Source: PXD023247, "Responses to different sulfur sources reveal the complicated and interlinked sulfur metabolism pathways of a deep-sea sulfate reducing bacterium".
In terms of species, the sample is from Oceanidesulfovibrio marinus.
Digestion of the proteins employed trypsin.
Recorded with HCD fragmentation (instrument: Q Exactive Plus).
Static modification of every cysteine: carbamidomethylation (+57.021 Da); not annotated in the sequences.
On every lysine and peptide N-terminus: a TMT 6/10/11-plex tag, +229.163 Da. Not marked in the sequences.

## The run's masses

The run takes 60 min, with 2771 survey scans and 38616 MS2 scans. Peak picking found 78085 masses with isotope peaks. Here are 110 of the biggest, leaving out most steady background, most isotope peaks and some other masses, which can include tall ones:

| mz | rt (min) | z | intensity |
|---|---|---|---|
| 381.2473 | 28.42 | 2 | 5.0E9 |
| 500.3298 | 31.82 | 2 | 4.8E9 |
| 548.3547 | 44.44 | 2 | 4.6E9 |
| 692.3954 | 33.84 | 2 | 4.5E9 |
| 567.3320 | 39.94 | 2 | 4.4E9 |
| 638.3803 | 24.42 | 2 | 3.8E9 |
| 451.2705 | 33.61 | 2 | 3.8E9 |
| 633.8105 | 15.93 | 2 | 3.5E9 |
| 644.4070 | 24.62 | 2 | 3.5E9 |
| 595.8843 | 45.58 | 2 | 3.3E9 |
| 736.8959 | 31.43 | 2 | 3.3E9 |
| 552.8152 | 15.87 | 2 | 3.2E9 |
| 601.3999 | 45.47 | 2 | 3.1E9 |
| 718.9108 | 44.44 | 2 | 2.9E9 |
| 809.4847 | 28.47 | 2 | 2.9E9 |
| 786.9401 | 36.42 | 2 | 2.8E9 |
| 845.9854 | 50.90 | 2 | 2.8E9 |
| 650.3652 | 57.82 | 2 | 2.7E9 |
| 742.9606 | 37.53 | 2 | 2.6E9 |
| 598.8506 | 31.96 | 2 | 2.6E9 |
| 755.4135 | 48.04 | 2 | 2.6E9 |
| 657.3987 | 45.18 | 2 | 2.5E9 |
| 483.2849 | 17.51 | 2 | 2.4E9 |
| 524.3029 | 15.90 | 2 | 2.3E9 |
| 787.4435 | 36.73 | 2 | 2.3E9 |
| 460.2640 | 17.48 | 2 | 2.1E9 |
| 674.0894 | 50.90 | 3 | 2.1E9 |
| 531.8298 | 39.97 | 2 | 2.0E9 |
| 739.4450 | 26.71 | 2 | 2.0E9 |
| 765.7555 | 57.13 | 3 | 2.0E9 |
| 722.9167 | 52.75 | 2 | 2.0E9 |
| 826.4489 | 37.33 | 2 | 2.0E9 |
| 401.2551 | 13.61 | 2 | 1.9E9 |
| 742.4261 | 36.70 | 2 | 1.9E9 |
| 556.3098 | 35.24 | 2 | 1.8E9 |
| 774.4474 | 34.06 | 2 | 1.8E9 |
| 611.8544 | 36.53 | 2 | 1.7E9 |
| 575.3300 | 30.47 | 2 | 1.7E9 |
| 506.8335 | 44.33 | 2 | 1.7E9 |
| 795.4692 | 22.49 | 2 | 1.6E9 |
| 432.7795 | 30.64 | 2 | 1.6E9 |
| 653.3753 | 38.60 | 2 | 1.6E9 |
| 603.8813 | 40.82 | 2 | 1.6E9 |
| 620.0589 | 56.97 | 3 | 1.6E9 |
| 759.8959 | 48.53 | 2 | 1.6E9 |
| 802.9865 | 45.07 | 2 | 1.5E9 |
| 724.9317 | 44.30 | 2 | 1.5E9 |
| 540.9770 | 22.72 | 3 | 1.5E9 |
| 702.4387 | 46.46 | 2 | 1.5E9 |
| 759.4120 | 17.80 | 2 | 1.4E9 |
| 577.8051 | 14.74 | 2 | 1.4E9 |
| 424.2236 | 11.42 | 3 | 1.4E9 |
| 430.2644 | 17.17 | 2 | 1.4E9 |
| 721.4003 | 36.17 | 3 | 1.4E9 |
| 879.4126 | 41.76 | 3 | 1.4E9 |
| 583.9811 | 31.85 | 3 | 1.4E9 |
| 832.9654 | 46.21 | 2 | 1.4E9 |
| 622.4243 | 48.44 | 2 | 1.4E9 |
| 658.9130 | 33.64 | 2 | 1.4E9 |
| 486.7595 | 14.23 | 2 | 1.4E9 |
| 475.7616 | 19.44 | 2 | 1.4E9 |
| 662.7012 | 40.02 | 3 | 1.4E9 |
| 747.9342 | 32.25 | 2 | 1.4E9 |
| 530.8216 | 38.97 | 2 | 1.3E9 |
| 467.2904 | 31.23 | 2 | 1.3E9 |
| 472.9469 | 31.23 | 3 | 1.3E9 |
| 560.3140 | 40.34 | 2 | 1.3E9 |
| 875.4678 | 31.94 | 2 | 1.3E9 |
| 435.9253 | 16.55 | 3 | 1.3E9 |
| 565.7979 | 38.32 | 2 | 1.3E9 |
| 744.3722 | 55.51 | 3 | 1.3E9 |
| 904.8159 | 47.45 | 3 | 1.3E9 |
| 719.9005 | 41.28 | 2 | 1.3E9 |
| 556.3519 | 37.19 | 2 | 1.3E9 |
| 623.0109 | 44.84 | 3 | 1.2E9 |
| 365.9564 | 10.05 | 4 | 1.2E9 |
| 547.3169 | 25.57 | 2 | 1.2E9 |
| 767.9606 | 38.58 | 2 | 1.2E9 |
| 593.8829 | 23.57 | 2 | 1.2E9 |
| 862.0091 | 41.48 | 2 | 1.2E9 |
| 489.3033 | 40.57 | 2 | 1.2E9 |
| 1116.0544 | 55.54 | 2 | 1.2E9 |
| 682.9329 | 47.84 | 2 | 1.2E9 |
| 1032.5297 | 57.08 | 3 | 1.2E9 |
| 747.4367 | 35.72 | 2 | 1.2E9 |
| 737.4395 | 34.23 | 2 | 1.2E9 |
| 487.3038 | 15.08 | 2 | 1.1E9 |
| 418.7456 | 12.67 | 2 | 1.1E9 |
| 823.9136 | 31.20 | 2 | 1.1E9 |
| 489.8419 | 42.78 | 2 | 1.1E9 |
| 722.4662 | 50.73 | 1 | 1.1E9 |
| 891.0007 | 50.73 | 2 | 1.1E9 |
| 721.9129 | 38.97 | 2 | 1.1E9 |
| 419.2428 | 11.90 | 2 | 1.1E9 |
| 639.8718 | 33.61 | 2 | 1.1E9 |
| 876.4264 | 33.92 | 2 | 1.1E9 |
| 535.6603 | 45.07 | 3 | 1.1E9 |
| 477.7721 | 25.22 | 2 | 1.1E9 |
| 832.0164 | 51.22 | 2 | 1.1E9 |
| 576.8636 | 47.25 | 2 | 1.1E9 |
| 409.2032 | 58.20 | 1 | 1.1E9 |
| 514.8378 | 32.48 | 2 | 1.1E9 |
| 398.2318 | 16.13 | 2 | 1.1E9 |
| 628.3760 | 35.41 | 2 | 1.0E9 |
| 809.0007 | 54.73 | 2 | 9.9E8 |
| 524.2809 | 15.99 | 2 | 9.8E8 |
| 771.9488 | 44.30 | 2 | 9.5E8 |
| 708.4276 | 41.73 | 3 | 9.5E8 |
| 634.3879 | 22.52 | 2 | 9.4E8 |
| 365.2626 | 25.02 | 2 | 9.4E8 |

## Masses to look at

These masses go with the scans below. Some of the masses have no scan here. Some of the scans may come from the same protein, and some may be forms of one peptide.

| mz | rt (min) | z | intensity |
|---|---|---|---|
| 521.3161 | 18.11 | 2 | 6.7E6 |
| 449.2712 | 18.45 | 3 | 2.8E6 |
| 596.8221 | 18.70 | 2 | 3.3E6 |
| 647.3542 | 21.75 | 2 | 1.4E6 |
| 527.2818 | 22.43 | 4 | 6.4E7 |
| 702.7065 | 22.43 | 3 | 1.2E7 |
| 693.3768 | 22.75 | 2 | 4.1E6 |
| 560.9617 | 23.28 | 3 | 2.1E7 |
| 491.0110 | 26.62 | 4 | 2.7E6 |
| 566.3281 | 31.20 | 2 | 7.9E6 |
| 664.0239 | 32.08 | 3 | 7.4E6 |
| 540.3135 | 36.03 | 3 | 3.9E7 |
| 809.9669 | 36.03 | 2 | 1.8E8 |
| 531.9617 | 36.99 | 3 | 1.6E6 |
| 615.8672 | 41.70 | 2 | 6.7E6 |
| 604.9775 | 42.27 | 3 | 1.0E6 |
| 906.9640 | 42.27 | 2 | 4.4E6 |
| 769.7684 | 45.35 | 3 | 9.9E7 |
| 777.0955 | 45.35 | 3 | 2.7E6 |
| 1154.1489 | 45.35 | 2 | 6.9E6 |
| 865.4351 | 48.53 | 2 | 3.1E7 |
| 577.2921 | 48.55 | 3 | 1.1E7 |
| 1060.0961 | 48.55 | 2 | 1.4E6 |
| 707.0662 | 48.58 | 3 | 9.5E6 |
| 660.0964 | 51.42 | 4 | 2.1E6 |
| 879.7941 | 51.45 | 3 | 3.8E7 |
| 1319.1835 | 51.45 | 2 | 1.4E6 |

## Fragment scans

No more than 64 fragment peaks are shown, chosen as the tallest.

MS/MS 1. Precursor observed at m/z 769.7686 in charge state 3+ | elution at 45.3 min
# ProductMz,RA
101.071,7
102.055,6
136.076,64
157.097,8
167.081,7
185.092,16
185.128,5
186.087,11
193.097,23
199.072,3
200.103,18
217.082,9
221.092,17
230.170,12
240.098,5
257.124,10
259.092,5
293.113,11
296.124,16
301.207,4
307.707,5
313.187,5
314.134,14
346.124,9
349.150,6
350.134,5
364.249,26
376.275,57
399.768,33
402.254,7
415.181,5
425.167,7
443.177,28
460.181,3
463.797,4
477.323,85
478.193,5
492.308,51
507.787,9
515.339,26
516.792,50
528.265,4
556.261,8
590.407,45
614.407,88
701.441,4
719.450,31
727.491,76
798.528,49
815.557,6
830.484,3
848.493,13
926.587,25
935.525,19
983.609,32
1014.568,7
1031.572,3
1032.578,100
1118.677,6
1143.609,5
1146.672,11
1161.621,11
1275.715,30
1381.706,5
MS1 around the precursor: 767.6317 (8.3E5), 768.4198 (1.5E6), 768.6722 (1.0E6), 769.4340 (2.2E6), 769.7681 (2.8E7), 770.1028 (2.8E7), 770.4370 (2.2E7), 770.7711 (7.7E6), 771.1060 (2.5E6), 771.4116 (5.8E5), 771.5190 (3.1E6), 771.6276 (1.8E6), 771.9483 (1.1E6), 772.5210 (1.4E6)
Peptide candidates:
  ATLVLAQGYEPSEELTK [0.99]
Ion assignments: Imm-Q 101.07, Imm-E 102.06, Imm-Y 136.08, int PS-CO 157.10, int PS-H2O 167.08, int PS 185.09, int LA 185.13, int QG 186.09, int GY-CO 193.10, int SE-H2O 199.07, int AQ 200.10, int SE 217.08, int GY 221.09, whole tag 230.17, int AQG 257.12, int EE 259.09, int YE 293.11, int EPS-H2O 296.12, b1 301.21, int LAQ 313.19, int EPS 314.13, int SEE 346.12, int QGY 349.15, int GYE 350.13, y1 376.28, b2 402.25, int EPSE 443.18, y2 477.32, int QGYE 478.19, y7-H2O^2 507.79, b3 515.34, y7^2 516.79, int PSEEL 556.26, y3 590.41, b4 614.41, y4-H2O 701.44, y4 719.45, b5 727.49, b6 798.53, y5-H2O 830.48, y5 848.49, b7 926.59, y6 935.53, b8 983.61, y7-H2O 1014.57, y7 1032.58, a9 1118.68, y8-H2O 1143.61, b9 1146.67, y8 1161.62, b10 1275.72, y10 1381.71

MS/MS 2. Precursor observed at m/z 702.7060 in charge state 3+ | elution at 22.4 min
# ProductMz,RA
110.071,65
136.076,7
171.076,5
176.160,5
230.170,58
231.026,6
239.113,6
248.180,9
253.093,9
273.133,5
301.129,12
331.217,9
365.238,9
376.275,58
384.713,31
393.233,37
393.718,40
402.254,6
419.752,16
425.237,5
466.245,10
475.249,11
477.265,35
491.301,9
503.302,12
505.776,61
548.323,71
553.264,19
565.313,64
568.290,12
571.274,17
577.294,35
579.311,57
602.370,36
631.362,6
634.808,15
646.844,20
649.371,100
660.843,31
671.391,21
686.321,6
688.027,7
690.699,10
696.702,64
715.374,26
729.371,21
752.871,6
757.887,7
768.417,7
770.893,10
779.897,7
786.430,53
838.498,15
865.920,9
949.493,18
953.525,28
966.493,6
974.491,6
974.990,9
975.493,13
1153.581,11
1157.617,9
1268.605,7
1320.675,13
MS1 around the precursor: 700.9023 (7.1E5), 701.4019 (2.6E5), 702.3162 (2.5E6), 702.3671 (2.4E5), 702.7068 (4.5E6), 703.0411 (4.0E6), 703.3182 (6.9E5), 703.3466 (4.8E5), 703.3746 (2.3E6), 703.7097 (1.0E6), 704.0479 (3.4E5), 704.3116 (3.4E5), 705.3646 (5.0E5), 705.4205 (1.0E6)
Peptide candidates:
  TATVVHDGFYHTGDK [0.99]
Ion assignments: Imm-H 110.07, Imm-Y 136.08, whole tag 230.17, int HT 239.11, int HD 253.09, int YH-CO 273.13, int YH 301.13, b1 331.22, y1 376.28, y5-H2O^2 384.71, y5^2 393.72, b2 402.25, b6^2 419.75, y6-H2O^2 466.25, y6^2 475.25, b7^2 477.27, y2 491.30, b3 503.30, b8^2 505.78, y3 548.32, y8-H2O^2 568.29, y8^2 577.29, b9^2 579.31, b4 602.37, y4-H2O 631.36, y9^2 634.81, y4 649.37, b10^2 660.84, p-H2O^3 696.70, b11^2 729.37, y11^2 752.87, y5-H2O 768.42, b12-H2O^2 770.89, b12^2 779.90, y5 786.43, b6 838.50, b14^2 865.92, y6 949.49, b7 953.53, y8 1153.58, b9 1157.62, y9 1268.61, b10 1320.68

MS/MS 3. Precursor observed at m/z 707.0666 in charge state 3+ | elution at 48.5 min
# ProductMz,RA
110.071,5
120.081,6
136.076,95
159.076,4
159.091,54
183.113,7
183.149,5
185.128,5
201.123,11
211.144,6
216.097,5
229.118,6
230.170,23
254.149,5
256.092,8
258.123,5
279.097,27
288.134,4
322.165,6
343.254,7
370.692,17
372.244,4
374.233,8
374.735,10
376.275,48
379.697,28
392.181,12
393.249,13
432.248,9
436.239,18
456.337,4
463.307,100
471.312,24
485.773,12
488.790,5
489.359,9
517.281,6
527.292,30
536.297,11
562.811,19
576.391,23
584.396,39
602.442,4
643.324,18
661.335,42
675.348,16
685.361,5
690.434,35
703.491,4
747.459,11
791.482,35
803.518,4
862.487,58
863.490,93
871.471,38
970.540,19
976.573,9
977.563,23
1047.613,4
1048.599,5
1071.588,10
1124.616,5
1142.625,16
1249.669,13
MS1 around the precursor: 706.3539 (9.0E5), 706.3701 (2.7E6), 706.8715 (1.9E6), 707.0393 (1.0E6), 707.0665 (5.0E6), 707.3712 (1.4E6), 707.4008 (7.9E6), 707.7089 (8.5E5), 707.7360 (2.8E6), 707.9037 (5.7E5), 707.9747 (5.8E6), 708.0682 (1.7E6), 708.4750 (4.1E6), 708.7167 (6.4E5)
Peptide candidates:
  SAEGSPLVTAWTNISK [0.99]
Ion assignments: Imm-W 159.09, whole tag 230.17, y1 376.28, y2 463.31, b3 517.28, y3 576.39, b5-H2O 643.32, b5 661.34, y4 690.43, y5 791.48, b7 871.47, b8 970.54, y6 977.56, y7 1048.60, b9 1071.59, b10-H2O 1124.62, b10 1142.63

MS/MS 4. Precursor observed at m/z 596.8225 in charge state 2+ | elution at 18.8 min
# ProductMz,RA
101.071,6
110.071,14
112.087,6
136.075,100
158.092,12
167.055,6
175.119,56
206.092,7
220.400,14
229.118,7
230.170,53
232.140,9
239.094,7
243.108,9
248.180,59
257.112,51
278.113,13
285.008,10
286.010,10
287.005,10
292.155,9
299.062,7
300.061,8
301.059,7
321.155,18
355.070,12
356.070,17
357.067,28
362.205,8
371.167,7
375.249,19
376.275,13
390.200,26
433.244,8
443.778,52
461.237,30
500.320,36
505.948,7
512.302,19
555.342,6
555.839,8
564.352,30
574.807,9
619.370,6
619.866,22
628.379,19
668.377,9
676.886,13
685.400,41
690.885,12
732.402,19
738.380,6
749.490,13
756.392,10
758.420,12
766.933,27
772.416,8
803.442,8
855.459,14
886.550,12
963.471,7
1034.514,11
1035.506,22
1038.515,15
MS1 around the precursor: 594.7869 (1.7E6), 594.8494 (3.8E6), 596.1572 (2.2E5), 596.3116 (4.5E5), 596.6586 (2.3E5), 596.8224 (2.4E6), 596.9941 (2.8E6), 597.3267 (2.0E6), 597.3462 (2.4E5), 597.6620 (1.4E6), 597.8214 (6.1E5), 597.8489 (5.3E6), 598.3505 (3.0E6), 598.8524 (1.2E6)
Peptide candidates:
  CAPPTVYR [0.98]
Ion assignments: Imm-R-NH3 112.09, Imm-Y 136.08, y1-NH3 158.09, y1 175.12, whole tag 230.17, y2-NH3 321.16, a1 362.21, b1 390.20, a2 433.24, b2 461.24, y6 732.40, b5-H2O 738.38, b5 756.39, y7 803.44, b6 855.46

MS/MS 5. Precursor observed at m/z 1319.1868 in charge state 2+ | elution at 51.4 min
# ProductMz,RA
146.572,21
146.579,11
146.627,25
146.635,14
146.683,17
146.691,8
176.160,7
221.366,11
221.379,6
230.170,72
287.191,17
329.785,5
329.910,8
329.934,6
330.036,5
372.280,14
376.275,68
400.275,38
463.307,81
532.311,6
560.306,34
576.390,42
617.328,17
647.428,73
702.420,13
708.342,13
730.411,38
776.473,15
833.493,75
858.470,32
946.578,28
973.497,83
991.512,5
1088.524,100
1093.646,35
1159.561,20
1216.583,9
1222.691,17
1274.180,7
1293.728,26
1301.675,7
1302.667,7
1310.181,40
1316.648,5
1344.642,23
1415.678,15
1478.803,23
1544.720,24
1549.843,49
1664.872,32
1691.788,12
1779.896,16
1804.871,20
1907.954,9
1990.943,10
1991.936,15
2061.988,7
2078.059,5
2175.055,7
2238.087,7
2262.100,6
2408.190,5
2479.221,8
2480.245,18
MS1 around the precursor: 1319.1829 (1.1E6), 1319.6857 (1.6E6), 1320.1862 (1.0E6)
Peptide candidates:
  GLCGLQDDAGQAEFLGEALSK [0.99]
Ion assignments: whole tag 230.17, b1 287.19, a2 372.28, y1 376.28, b2 400.28, y2 463.31, a3 532.31, b3 560.31, y3 576.39, b4 617.33, y4 647.43, a5 702.42, b5 730.41, y5 776.47, y6 833.49, b6 858.47, y7 946.58, b7 973.50, b8 1088.52, y8 1093.65, b9 1159.56, b10 1216.58, y9 1222.69, y10 1293.73, p-H2O^2 1310.18, a11 1316.65, b11 1344.64, b12 1415.68, y12 1478.80, b13 1544.72, y13 1549.84, y14 1664.87, b14 1691.79, y15 1779.90, b15 1804.87, y16 1907.95, b17 1990.94, b17 13C 1991.94, b18 2061.99, y18 2078.06, b19 2175.06, y19 2238.09, b20 2262.10

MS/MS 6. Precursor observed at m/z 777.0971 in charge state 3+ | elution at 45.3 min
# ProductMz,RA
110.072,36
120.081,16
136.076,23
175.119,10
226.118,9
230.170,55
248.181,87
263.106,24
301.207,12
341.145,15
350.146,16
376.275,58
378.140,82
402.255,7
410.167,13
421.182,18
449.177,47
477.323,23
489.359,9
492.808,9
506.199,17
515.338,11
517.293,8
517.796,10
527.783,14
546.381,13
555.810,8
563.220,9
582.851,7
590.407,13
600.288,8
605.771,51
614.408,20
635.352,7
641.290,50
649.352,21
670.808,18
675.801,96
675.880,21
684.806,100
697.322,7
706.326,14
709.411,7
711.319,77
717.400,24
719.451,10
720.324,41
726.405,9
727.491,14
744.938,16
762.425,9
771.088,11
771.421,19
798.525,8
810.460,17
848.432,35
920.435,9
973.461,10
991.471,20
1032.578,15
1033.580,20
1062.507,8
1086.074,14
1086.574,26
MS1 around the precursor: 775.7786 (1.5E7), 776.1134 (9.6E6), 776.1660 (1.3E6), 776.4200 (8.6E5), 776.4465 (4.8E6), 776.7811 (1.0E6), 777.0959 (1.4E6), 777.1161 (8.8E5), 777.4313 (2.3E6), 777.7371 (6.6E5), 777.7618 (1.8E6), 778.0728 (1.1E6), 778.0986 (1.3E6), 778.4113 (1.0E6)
Compared with scan 1, the neutral mass is about 21.99 Da heavier. The peaks in common include that scan's b4, b5, b6, y1, y2, y3, y4 and y7.
Peptide candidates:
  ATLVLAQGYEPSEELTK, carrying a sodium ion in place of a proton (+21.982 Da) at an undetermined site [0.90]
Ion assignments: Imm-Y 136.08, whole tag 230.17, b1 301.21, y1 376.28, b2 402.26, y2 477.32, b3 515.34, y3 590.41, b4 614.41, y4 719.45, b5 727.49, p-H2O^3 771.09, p-NH3^3 771.42, b6 798.53, y7 1032.58, y7 13C 1033.58

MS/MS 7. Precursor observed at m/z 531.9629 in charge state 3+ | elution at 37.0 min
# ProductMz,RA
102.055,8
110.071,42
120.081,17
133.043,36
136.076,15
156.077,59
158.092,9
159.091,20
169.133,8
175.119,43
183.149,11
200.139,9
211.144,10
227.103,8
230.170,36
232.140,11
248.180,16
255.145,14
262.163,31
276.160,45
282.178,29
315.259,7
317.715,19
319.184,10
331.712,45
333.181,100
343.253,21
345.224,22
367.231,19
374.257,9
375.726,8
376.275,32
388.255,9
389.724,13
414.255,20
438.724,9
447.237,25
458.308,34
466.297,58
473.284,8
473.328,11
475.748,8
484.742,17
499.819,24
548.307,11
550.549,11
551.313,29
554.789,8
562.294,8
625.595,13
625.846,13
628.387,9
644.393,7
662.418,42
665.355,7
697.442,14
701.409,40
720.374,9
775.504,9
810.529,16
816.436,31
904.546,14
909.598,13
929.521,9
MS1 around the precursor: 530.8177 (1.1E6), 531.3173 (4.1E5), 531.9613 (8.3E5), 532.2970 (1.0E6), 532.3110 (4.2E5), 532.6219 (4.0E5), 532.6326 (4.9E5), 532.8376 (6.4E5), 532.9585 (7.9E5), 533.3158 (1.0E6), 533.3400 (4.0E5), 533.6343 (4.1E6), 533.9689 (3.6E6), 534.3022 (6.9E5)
Peptide candidates:
  PSHNLDGWILGR [0.99]
Ion assignments: Imm-H 110.07, y1-NH3 158.09, Imm-W 159.09, y1 175.12, whole tag 230.17, y2 232.14, b3^2 276.16, b4^2 333.18, y3 345.22, b5^2 389.72, b2 414.26, b6-NH3^2 438.72, b6^2 447.24, y4 458.31, b7^2 475.75, b3 551.31, y5 644.39, b4 665.36, y6 701.41, y7 816.44, y8 929.52

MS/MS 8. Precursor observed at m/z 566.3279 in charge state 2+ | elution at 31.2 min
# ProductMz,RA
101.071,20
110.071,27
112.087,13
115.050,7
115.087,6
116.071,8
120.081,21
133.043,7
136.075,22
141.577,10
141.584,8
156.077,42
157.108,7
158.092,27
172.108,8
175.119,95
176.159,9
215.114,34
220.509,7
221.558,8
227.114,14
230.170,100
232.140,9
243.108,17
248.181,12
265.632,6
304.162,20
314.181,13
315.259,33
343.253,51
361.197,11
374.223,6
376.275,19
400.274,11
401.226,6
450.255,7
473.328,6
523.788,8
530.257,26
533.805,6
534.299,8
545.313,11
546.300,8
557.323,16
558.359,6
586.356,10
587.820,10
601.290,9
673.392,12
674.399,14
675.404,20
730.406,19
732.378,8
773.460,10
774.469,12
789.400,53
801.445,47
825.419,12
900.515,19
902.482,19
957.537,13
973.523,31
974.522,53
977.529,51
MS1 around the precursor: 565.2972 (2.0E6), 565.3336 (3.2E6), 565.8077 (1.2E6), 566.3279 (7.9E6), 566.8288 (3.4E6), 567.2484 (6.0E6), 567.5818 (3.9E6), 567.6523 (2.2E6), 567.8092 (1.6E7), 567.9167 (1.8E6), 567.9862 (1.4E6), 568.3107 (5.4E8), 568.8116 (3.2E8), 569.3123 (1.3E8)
Peptide candidates:
  LGWSGAVGR [0.99]
Ion assignments: Imm-R-NH3 112.09, y1-H2O 157.11, y1-NH3 158.09, y1 175.12, y2-NH3 215.11, whole tag 230.17, y2 232.14, y3-NH3 314.18, a1 315.26, b1 343.25, b2 400.27, y6 546.30, p-H2O^2 557.32, a3 558.36, b3 586.36, b4 673.39, b5 730.41, y7 732.38, y8 789.40, b6 801.45, b7 900.52, b8 957.54

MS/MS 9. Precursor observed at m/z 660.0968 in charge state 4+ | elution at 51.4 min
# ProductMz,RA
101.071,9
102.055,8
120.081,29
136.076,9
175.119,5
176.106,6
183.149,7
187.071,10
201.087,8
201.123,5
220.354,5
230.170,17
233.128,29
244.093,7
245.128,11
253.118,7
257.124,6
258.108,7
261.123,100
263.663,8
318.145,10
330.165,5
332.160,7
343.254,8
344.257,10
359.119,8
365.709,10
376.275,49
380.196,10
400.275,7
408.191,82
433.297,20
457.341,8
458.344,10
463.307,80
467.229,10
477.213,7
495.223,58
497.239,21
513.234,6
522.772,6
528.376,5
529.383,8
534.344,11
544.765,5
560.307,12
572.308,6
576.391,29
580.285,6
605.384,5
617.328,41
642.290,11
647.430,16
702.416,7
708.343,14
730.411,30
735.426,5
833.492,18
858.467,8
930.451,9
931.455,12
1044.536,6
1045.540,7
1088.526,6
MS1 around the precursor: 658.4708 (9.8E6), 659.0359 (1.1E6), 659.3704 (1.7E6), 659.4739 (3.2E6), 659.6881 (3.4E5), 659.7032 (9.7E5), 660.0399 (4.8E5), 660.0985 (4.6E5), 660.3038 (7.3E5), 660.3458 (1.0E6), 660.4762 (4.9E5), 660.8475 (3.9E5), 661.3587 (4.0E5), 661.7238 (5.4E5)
The same neutral mass as scan 5, at another charge and at about the same time. The peaks in common include scan 5's b5, b6, b8, y1, y2, y3, y4 and y6.
Peptide candidates:
  GLCGLQDDAGQAEFLGEALSK [0.99]
Ion assignments: Imm-Q 101.07, Imm-E 102.06, Imm-F 120.08, whole tag 230.17, int DAG 244.09, int AGQ 257.12, int GEA 258.11, int QDD 359.12, y1 376.28, b2 400.28, y2 463.31, b3 560.31, y3 576.39, b4 617.33, y4 647.43, a5 702.42, b5 730.41, y6 833.49, b6 858.47, b8 1088.53

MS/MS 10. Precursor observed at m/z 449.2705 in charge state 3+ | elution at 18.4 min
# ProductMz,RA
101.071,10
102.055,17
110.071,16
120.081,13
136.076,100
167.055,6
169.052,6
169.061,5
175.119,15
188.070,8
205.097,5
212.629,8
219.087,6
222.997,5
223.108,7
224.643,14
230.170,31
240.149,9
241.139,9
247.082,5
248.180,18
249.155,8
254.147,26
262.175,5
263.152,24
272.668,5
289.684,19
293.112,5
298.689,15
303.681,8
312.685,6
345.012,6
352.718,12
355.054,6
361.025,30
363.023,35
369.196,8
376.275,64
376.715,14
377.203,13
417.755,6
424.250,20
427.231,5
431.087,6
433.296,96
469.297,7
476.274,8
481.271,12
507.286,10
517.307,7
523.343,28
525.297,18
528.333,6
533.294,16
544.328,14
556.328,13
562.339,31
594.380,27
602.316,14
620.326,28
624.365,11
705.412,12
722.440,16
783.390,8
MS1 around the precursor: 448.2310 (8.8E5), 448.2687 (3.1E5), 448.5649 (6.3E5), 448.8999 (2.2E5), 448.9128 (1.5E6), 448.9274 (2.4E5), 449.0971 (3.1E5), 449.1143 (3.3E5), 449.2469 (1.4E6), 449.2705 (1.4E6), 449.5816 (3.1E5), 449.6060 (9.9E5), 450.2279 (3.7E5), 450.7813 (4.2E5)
Peptide candidates:
  GHTVQAFK [0.99]
Ion assignments: Imm-Q 101.07, Imm-H 110.07, Imm-F 120.08, b2^2 212.63, whole tag 230.17, b3-H2O^2 254.15, y2^2 262.18, b3^2 263.15, b4-H2O^2 303.68, b4^2 312.69, y1 376.28, b5^2 376.72, b2 424.25, b3-H2O 507.29, y2 523.34, b3 525.30, y3 594.38, b4 624.37, y4-NH3 705.41, y4 722.44

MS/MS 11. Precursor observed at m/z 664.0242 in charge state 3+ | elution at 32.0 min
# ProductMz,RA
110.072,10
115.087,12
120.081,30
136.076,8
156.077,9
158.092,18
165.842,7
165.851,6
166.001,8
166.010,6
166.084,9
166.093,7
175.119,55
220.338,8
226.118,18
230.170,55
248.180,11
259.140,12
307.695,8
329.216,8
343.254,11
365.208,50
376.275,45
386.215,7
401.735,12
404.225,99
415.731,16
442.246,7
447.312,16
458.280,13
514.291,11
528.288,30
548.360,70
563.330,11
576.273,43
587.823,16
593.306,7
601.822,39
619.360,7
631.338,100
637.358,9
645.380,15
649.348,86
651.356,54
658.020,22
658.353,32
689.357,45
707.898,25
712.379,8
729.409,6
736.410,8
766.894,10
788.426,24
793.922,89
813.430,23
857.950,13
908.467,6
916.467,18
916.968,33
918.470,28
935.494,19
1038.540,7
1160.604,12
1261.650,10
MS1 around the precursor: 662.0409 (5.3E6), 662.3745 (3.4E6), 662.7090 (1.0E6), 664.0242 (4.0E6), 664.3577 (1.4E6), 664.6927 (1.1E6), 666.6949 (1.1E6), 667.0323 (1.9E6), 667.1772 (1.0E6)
Peptide candidates:
  IDRDTPQFVIGDQTR [0.99]
Ion assignments: Imm-F 120.08, y1-NH3 158.09, y1 175.12, int PQ 226.12, whole tag 230.17, y2-NH3 259.14, b3^2 307.70, b1 343.25, b4^2 365.21, y3-H2O 386.22, y3 404.23, b5^2 415.73, b2 458.28, b7^2 528.29, y5 576.27, b8-NH3^2 593.31, b8^2 601.82, b9^2 651.36, p-H2O^3 658.02, p-NH3^3 658.35, y6 689.36, b10^2 707.90, b4-NH3 712.38, b4 729.41, b11^2 736.41, y13^2 766.89, y7 788.43, b12^2 793.92, b5-NH3 813.43, b13^2 857.95, b14^2 908.47, y8-NH3 918.47, y8 935.49, b7-NH3 1038.54, y10 1160.60, y11 1261.65

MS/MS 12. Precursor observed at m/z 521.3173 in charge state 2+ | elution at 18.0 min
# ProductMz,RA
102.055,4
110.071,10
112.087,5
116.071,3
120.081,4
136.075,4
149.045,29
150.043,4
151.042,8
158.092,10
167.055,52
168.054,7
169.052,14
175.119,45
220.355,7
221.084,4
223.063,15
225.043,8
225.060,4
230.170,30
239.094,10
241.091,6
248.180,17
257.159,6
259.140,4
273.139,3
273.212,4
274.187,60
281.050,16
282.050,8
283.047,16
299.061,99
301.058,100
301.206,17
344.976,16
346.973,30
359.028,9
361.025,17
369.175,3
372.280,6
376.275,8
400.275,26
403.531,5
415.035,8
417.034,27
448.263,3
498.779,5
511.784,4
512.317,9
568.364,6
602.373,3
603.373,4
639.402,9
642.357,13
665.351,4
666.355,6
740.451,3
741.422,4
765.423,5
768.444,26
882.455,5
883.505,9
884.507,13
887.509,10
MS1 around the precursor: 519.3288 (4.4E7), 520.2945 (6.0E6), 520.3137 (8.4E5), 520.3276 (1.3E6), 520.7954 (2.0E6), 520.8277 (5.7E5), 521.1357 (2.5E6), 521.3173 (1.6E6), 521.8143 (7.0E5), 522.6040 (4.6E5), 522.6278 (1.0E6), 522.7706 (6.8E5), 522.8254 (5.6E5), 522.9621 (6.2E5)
Peptide candidates:
  AVPAAEVR [0.99]
Ion assignments: Imm-E 102.06, Imm-R-NH3 112.09, y1-NH3 158.09, y1 175.12, whole tag 230.17, y2-NH3 257.16, a1 273.21, y2 274.19, b1 301.21, int PAAE 369.18, a2 372.28, b2 400.28, b4 568.36, b5 639.40, y6 642.36, a6 740.45, y7 741.42, b6 768.44

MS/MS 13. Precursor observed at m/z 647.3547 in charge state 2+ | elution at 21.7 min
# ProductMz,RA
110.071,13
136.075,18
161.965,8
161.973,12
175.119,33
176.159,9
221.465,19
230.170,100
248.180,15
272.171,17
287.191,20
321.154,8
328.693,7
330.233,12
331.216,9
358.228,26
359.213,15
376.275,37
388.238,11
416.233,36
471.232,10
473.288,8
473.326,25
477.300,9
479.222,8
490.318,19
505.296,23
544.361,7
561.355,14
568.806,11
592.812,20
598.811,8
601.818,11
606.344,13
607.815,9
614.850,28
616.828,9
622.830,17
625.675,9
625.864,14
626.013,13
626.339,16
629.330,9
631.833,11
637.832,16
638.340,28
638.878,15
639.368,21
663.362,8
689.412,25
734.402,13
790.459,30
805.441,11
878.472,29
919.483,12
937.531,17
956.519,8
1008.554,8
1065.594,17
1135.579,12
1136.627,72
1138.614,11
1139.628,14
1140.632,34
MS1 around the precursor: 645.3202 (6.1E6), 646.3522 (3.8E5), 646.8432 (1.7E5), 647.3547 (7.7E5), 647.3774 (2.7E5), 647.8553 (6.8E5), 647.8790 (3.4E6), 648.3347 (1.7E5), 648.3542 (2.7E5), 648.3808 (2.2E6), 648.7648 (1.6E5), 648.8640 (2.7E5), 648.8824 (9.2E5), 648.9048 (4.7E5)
Peptide candidates:
  GEPVSVTGYR [0.90]
Ion assignments: Imm-Y 136.08, y1 175.12, whole tag 230.17, b1 287.19, y2-NH3 321.15, a2 388.24, b2 416.23, y4-NH3 479.22, p-H2O^2 638.34, y8 878.47, b8 956.52
Further peaks fit a co-eluting peptide: GAFTGAANK (2+), giving b2 358.23, y1 376.28, y2 490.32, b3 505.30, y3 561.36, b4 606.34, b5 663.36, y5 689.41, b6 734.40, y6 790.46, b7 805.44, b8 919.48, y7 937.53

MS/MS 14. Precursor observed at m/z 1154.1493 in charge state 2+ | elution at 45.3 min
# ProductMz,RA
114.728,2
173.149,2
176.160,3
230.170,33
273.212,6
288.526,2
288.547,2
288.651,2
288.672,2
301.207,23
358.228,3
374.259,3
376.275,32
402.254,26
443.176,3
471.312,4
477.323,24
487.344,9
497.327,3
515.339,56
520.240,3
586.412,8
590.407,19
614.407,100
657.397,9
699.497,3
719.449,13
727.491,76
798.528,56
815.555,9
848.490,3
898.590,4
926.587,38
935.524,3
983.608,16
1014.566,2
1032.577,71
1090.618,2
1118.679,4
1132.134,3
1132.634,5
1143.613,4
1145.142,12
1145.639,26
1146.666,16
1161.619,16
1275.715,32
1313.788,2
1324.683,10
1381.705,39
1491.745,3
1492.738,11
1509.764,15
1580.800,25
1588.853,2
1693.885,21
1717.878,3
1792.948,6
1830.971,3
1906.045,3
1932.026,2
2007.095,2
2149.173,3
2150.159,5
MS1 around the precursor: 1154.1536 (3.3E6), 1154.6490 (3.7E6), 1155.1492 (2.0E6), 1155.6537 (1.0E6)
Same neutral mass as scan 1, in a different charge state and at about the same time. The peaks in common include scan 1's y2, y3, y4, y5, y6, y7, y8 and y10.
Peptide candidates:
  ATLVLAQGYEPSEELTK [0.99]
Ion assignments: whole tag 230.17, a1 273.21, b1 301.21, a2 374.26, y1 376.28, b2 402.25, int EPSE 443.18, y2 477.32, a3 487.34, b3-H2O 497.33, b3 515.34, a4 586.41, y3 590.41, b4 614.41, a5 699.50, y4 719.45, b5 727.49, b6 798.53, y5 848.49, a7 898.59, b7 926.59, y6 935.52, b8 983.61, y7-H2O 1014.57, y7 1032.58, a9 1118.68, y8-H2O 1143.61, p-H2O^2 1145.14, p-NH3^2 1145.64, b9 1146.67, y8 1161.62, b10 1275.72, y9 1324.68, y10 1381.71, y11-H2O 1491.75, y11-NH3 1492.74, y11 1509.76, y12 1580.80, b13 1588.85, y13 1693.89, b14 1717.88, y14 1792.95, b15 1830.97, y15 1906.05, b16 1932.03, y16 2007.10

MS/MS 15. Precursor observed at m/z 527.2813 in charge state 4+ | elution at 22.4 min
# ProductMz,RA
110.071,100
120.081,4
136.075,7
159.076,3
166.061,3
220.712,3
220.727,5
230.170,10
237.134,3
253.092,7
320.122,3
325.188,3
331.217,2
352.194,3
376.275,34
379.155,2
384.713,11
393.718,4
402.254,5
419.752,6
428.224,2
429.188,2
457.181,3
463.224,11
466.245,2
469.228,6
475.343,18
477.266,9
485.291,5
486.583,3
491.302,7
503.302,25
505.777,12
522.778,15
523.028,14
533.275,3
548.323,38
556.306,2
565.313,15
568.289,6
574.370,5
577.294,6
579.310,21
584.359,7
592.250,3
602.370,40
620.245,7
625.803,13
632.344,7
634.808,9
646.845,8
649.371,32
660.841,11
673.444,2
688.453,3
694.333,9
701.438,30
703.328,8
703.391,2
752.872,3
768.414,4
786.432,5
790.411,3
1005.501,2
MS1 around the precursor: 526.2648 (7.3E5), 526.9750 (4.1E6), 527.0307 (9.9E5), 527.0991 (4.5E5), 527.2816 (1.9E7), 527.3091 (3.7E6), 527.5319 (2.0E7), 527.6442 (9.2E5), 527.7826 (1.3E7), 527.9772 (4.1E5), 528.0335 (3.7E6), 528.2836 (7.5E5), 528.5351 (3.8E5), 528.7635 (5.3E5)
The same neutral mass as scan 2, in a different charge state and at about the same time. Shared peaks include that scan's y2, y3, y4, y5, y5^2, y8^2, y9^2 and y11^2.
Peptide candidates:
  TATVVHDGFYHTGDK [0.99]
Ion assignments: Imm-H 110.07, Imm-F 120.08, Imm-Y 136.08, int TG 159.08, whole tag 230.17, int VH 237.13, int HD 253.09, int DGF 320.12, y4^2 325.19, b1 331.22, y1 376.28, y5-H2O^2 384.71, y5^2 393.72, b2 402.25, b6^2 419.75, int HDGF 457.18, y6-H2O^2 466.25, y10^3 469.23, b7^2 477.27, b3-H2O 485.29, b11^3 486.58, y2 491.30, b3 503.30, b8^2 505.78, p-H2O^4 522.78, p-NH3^4 523.03, y3 548.32, y8-H2O^2 568.29, y8^2 577.29, b9^2 579.31, b4-H2O 584.36, b4 602.37, y9-H2O^2 625.80, y4-NH3 632.34, y9^2 634.81, y4 649.37, b10^2 660.84, a5 673.44, y10-H2O^2 694.33, b5 701.44, y11^2 752.87, y5-H2O 768.41, y5 786.43

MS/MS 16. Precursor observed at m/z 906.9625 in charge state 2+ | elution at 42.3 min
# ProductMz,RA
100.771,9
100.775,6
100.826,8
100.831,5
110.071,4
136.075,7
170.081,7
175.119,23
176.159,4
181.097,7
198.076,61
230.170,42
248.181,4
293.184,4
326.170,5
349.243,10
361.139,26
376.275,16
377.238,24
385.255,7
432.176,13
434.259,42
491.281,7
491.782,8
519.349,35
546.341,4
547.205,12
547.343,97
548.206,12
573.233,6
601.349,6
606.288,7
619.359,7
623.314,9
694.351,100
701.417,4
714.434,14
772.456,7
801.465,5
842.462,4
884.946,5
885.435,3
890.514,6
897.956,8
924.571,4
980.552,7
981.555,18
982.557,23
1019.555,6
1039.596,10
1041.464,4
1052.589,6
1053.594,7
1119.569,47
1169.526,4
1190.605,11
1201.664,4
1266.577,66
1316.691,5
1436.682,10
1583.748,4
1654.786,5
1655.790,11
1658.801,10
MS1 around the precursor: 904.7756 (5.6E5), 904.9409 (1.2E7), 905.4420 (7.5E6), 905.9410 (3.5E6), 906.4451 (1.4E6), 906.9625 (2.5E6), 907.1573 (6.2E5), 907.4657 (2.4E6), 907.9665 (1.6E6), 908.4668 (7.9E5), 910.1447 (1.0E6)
Peptide candidates:
  FGLPGATMDAPSYTR [0.99]
Ion assignments: Imm-Y 136.08, y1 175.12, whole tag 230.17, a1 349.24, b1 377.24, b2 434.26, a3 519.35, b3 547.34, int PGATMD 573.23, y5-NH3 606.29, y5 623.31, y6 694.35, b5 701.42, b6 772.46, p-H2O^2 897.96, y9 1041.46, b9 1119.57, y11 1169.53, b10 1190.61, y12 1266.58, y14 1436.68

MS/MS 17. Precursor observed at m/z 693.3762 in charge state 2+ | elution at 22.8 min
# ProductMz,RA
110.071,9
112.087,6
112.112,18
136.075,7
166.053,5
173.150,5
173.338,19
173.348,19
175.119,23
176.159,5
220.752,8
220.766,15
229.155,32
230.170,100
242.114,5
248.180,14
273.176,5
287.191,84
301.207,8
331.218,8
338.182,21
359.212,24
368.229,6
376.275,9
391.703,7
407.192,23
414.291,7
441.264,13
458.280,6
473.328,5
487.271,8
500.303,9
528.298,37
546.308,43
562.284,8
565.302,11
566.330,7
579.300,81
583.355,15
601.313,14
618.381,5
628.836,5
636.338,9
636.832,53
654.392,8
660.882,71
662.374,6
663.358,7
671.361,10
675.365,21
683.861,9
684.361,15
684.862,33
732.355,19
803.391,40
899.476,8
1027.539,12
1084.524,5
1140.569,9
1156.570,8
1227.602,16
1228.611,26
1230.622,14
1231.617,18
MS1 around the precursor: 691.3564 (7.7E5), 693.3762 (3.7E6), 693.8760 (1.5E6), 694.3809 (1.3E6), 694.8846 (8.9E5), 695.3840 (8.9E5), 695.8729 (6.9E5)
Peptide candidates:
  EQNMAPTRPL [0.99]
Ion assignments: Imm-R-NH3 112.09, y2 229.16, whole tag 230.17, a1 331.22, b1 359.21, y3-NH3 368.23, b2 487.27, y5-NH3 566.33, b8^2 579.30, y5 583.36, b3 601.31, y6 654.39, p-H2O^2 684.36, p-NH3^2 684.86, b4 732.36, b5 803.39, y8 899.48, y9 1027.54, b8-NH3 1140.57

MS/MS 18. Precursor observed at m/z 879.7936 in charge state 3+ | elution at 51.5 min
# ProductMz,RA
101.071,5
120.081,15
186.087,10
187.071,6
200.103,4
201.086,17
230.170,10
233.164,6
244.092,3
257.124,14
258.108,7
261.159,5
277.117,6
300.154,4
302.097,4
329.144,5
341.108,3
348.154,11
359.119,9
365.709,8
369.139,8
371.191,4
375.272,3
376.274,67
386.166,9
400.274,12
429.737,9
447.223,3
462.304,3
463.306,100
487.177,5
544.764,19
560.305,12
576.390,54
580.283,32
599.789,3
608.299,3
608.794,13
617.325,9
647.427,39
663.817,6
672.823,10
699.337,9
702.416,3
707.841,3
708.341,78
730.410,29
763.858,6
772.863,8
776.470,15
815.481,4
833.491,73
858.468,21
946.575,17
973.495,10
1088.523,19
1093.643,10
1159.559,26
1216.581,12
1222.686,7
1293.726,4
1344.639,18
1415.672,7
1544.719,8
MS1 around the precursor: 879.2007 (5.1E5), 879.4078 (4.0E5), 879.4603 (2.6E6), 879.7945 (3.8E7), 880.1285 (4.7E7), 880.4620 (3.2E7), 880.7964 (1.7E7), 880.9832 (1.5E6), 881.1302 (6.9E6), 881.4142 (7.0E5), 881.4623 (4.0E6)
Same neutral mass as scan 5, in a different charge state and at about the same time. The peaks in common include scan 5's y3, y4, y5, y6, y7, y8, y9 and y10.
Peptide candidates:
  GLCGLQDDAGQAEFLGEALSK [0.99]
Ion assignments: Imm-Q 101.07, Imm-F 120.08, int GQ 186.09, int DA 187.07, int QA 200.10, int AE 201.09, whole tag 230.17, int FL-CO 233.16, int QD 244.09, int AGQ 257.12, int GEA 258.11, int FL 261.16, int EF 277.12, int LGE 300.15, int DDA 302.10, int QAE 329.14, int AEF 348.15, int QDD 359.12, int LGEA 371.19, y1 376.27, int GQAE 386.17, b2 400.27, int EFLG 447.22, y2 463.31, b3 560.31, y3 576.39, b4 617.33, y4 647.43, a5 702.42, b5 730.41, y5 776.47, y6-H2O 815.48, y6 833.49, b6 858.47, y7 946.58, b7 973.50, b8 1088.52, y8 1093.64, b9 1159.56, b10 1216.58, y9 1222.69, y10 1293.73, b11 1344.64, b12 1415.67, b13 1544.72

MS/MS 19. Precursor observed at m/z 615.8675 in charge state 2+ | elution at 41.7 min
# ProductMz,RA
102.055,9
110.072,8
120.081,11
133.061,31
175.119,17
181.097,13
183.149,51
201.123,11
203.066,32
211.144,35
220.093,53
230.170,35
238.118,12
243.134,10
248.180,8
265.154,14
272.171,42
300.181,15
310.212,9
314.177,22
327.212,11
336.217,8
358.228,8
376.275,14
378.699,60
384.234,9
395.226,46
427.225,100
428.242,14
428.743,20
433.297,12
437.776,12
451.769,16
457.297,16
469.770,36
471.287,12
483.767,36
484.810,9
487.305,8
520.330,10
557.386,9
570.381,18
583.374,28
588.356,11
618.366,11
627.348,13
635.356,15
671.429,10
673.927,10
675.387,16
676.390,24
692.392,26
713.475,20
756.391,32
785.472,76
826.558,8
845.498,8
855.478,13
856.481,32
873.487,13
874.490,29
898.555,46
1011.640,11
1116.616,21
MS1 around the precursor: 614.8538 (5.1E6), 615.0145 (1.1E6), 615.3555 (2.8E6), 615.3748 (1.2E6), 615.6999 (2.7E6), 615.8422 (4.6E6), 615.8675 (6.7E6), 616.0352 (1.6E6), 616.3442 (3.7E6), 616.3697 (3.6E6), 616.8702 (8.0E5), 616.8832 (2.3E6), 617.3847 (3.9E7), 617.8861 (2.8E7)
Peptide candidates:
  QVLTNIISN [0.90]
  QVLTNLISN [0.10]
I/L variants: identical fragment masses.
Ion assignments under the best match: y1 133.06, y2-NH3 203.07, y2 220.09, whole tag 230.17, b1 358.23, b2 457.30, b3 570.38, b4 671.43, b5 785.47, y8-NH3 856.48, b6 898.56, b7 1011.64

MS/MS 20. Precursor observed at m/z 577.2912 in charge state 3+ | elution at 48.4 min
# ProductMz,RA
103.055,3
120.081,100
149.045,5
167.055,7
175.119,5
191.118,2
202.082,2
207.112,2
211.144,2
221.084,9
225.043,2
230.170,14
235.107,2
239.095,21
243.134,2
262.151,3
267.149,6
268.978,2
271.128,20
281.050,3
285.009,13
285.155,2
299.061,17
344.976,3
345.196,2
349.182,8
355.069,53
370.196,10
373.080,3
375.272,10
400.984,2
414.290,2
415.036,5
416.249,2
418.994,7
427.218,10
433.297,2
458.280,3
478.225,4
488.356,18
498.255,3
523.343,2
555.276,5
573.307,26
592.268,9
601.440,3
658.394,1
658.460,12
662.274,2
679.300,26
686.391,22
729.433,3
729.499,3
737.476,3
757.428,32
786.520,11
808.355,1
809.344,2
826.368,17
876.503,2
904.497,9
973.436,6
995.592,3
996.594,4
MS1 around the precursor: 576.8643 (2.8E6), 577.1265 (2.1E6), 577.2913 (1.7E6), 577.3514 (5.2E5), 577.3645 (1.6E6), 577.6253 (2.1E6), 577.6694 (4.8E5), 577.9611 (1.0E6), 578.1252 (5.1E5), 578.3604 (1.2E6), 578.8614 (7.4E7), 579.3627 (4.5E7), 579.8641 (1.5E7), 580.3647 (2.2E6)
Peptide candidates:
  DLDLAFFSNESSR [0.99]
Ion assignments: Imm-F 120.08, y1 175.12, int SN 202.08, int FS-CO 207.11, whole tag 230.17, int FS 235.11, y2 262.15, b1 345.20, y3 349.18, b2 458.28, y4 478.23, b3 573.31, y5 592.27, a4 658.39, y6-NH3 662.27, y6 679.30, b4 686.39, a5 729.43, b5 757.43, y7-H2O 808.36, y7-NH3 809.34, y7 826.37, a6 876.50, b6 904.50, y8 973.44

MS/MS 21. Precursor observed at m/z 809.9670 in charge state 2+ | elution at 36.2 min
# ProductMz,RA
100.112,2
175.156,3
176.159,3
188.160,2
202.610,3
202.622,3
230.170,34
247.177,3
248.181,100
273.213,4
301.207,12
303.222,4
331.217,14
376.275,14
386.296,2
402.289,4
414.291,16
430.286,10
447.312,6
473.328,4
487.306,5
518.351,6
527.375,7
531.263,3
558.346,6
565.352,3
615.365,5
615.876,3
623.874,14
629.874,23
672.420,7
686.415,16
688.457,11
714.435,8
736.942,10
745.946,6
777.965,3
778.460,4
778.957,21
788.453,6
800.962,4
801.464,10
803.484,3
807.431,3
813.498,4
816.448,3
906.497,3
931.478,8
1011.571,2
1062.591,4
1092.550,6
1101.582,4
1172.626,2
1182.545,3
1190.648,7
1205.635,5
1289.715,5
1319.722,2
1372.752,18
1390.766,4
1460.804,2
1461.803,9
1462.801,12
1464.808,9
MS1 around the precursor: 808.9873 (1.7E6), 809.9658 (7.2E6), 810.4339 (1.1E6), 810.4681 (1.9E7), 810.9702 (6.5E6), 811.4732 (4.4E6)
Peptide candidates:
  AIICEDGLAAK [0.99]
Ion assignments: whole tag 230.17, a1 273.21, b1 301.21, y1 376.28, a2 386.30, b2 414.29, y2-NH3 430.29, y2 447.31, y3 518.35, b3 527.38, y5 688.46, a5 788.45, p-H2O^2 800.96, y6 803.48, b5 816.45, b6 931.48, y8 1092.55, b8 1101.58, b9 1172.63, y9 1205.64

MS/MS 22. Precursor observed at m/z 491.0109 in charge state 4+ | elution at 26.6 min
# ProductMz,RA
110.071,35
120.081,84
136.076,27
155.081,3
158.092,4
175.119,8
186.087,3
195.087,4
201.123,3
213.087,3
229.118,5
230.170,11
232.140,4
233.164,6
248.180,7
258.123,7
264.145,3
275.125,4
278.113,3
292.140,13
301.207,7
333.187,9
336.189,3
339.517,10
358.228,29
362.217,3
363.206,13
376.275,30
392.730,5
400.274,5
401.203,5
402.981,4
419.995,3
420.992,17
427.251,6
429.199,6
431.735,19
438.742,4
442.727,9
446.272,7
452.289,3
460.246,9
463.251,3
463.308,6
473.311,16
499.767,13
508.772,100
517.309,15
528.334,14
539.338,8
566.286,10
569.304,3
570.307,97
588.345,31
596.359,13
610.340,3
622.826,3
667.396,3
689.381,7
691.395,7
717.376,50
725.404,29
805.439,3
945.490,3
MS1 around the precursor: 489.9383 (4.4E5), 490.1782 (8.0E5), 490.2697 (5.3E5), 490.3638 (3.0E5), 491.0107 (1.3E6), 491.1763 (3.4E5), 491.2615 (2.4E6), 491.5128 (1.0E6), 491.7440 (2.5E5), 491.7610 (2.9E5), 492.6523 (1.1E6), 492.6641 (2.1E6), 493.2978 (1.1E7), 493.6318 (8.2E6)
Peptide candidates:
  AGPDFIDPGHHAAITGR [0.99]
Ion assignments: Imm-H 110.07, Imm-F 120.08, int GP 155.08, y1-NH3 158.09, y1 175.12, int GH 195.09, int ID-CO 201.12, int PD 213.09, int ID 229.12, whole tag 230.17, y2 232.14, int HH 275.13, int PGH 292.14, b1 301.21, y3 333.19, y10^3 339.52, b2 358.23, y7^2 363.21, int PGHH 429.20, y8^2 431.74, y4 446.27, y9^2 460.25, y10-H2O^2 499.77, y10^2 508.77, y5 517.31, y11^2 566.29, b4 570.31, y6 588.35, y12^2 622.83, a5 689.38, b5 717.38, y7 725.40, b7 945.49

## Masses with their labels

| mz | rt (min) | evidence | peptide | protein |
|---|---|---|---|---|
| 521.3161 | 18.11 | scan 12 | AVPAAEVR | histidine kinase (A0ABX6NJA9) |
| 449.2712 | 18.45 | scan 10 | GHTVQAFK | cbiA |
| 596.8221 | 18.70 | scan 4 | CAPPTVYR | Acyl-CoA synthetase (A0ABX6NL35) |
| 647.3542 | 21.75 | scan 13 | GEPVSVTGYR | cbiA |
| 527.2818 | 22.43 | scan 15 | TATVVHDGFYHTGDK | Acyl-CoA synthetase (A0ABX6NL35) |
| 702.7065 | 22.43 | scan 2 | TATVVHDGFYHTGDK | Acyl-CoA synthetase (A0ABX6NL35) |
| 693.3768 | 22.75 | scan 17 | EQNMAPTRPL | histidine kinase (A0ABX6NJA9) |
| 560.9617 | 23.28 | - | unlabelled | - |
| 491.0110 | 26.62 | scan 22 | AGPDFIDPGHHAAITGR | cbiA |
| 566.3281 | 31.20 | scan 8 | LGWSGAVGR | histidine kinase (A0ABX6NJA9) |
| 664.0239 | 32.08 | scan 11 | IDRDTPQFVIGDQTR | histidine kinase (A0ABX6NJA9) |
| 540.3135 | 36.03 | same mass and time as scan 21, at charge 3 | AIICEDGLAAK | Acyl-CoA synthetase (A0ABX6NL35) |
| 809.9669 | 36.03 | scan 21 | AIICEDGLAAK | Acyl-CoA synthetase (A0ABX6NL35) |
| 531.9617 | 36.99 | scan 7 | PSHNLDGWILGR | cbiA |
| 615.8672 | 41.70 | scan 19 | QVLTNIISN | histidine kinase (A0ABX6NJA9) |
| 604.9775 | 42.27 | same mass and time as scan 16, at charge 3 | FGLPGATMDAPSYTR | histidine kinase (A0ABX6NJA9) |
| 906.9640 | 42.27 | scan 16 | FGLPGATMDAPSYTR | histidine kinase (A0ABX6NJA9) |
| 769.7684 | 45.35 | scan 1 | ATLVLAQGYEPSEELTK | Acyl-CoA synthetase (A0ABX6NL35) |
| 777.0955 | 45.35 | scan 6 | ATLVLAQGYEPSEELTK with a sodium ion in place of a proton (+21.982 Da); the site is not settled | Acyl-CoA synthetase (A0ABX6NL35) |
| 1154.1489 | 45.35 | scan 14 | ATLVLAQGYEPSEELTK | Acyl-CoA synthetase (A0ABX6NL35) |
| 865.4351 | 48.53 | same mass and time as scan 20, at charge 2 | DLDLAFFSNESSR | Acyl-CoA synthetase (A0ABX6NL35) |
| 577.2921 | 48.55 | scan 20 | DLDLAFFSNESSR | Acyl-CoA synthetase (A0ABX6NL35) |
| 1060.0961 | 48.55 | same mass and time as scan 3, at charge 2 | SAEGSPLVTAWTNISK | histidine kinase (A0ABX6NJA9) |
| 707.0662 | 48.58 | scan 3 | SAEGSPLVTAWTNISK | histidine kinase (A0ABX6NJA9) |
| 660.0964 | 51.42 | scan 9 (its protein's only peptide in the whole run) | GLCGLQDDAGQAEFLGEALSK | Uncharacterized protein (A0A6P1ZHN8) (rests on one peptide) |
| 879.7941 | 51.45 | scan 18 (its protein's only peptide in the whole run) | GLCGLQDDAGQAEFLGEALSK | Uncharacterized protein (A0A6P1ZHN8) (rests on one peptide) |
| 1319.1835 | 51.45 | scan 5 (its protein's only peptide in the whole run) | GLCGLQDDAGQAEFLGEALSK | Uncharacterized protein (A0A6P1ZHN8) (rests on one peptide) |

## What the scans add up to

- Scans 1, 2, 4, 6, 14, 15, 20 and 21: 5 peptides of Acyl-CoA synthetase (E8L03_16655, A0ABX6NL35). These scans cover residues 58-70, 133-143, 293-300, 417-431 and 491-507 of its 553 residues.
- Scans 3, 8, 11, 12, 16, 17 and 19: 7 peptides of histidine kinase (E8L03_18165, A0ABX6NJA9). These scans cover residues 12-20, 221-228, 354-369, 510-524, 527-535 and 635-659 of its 800 residues.
- Scans 7, 10, 13 and 22: 4 peptides of Cobyrinate a,c-diamide synthase (cbiA, A0ABX6NFC0). These scans cover residues 41-77 and 465-474 of its 511 residues.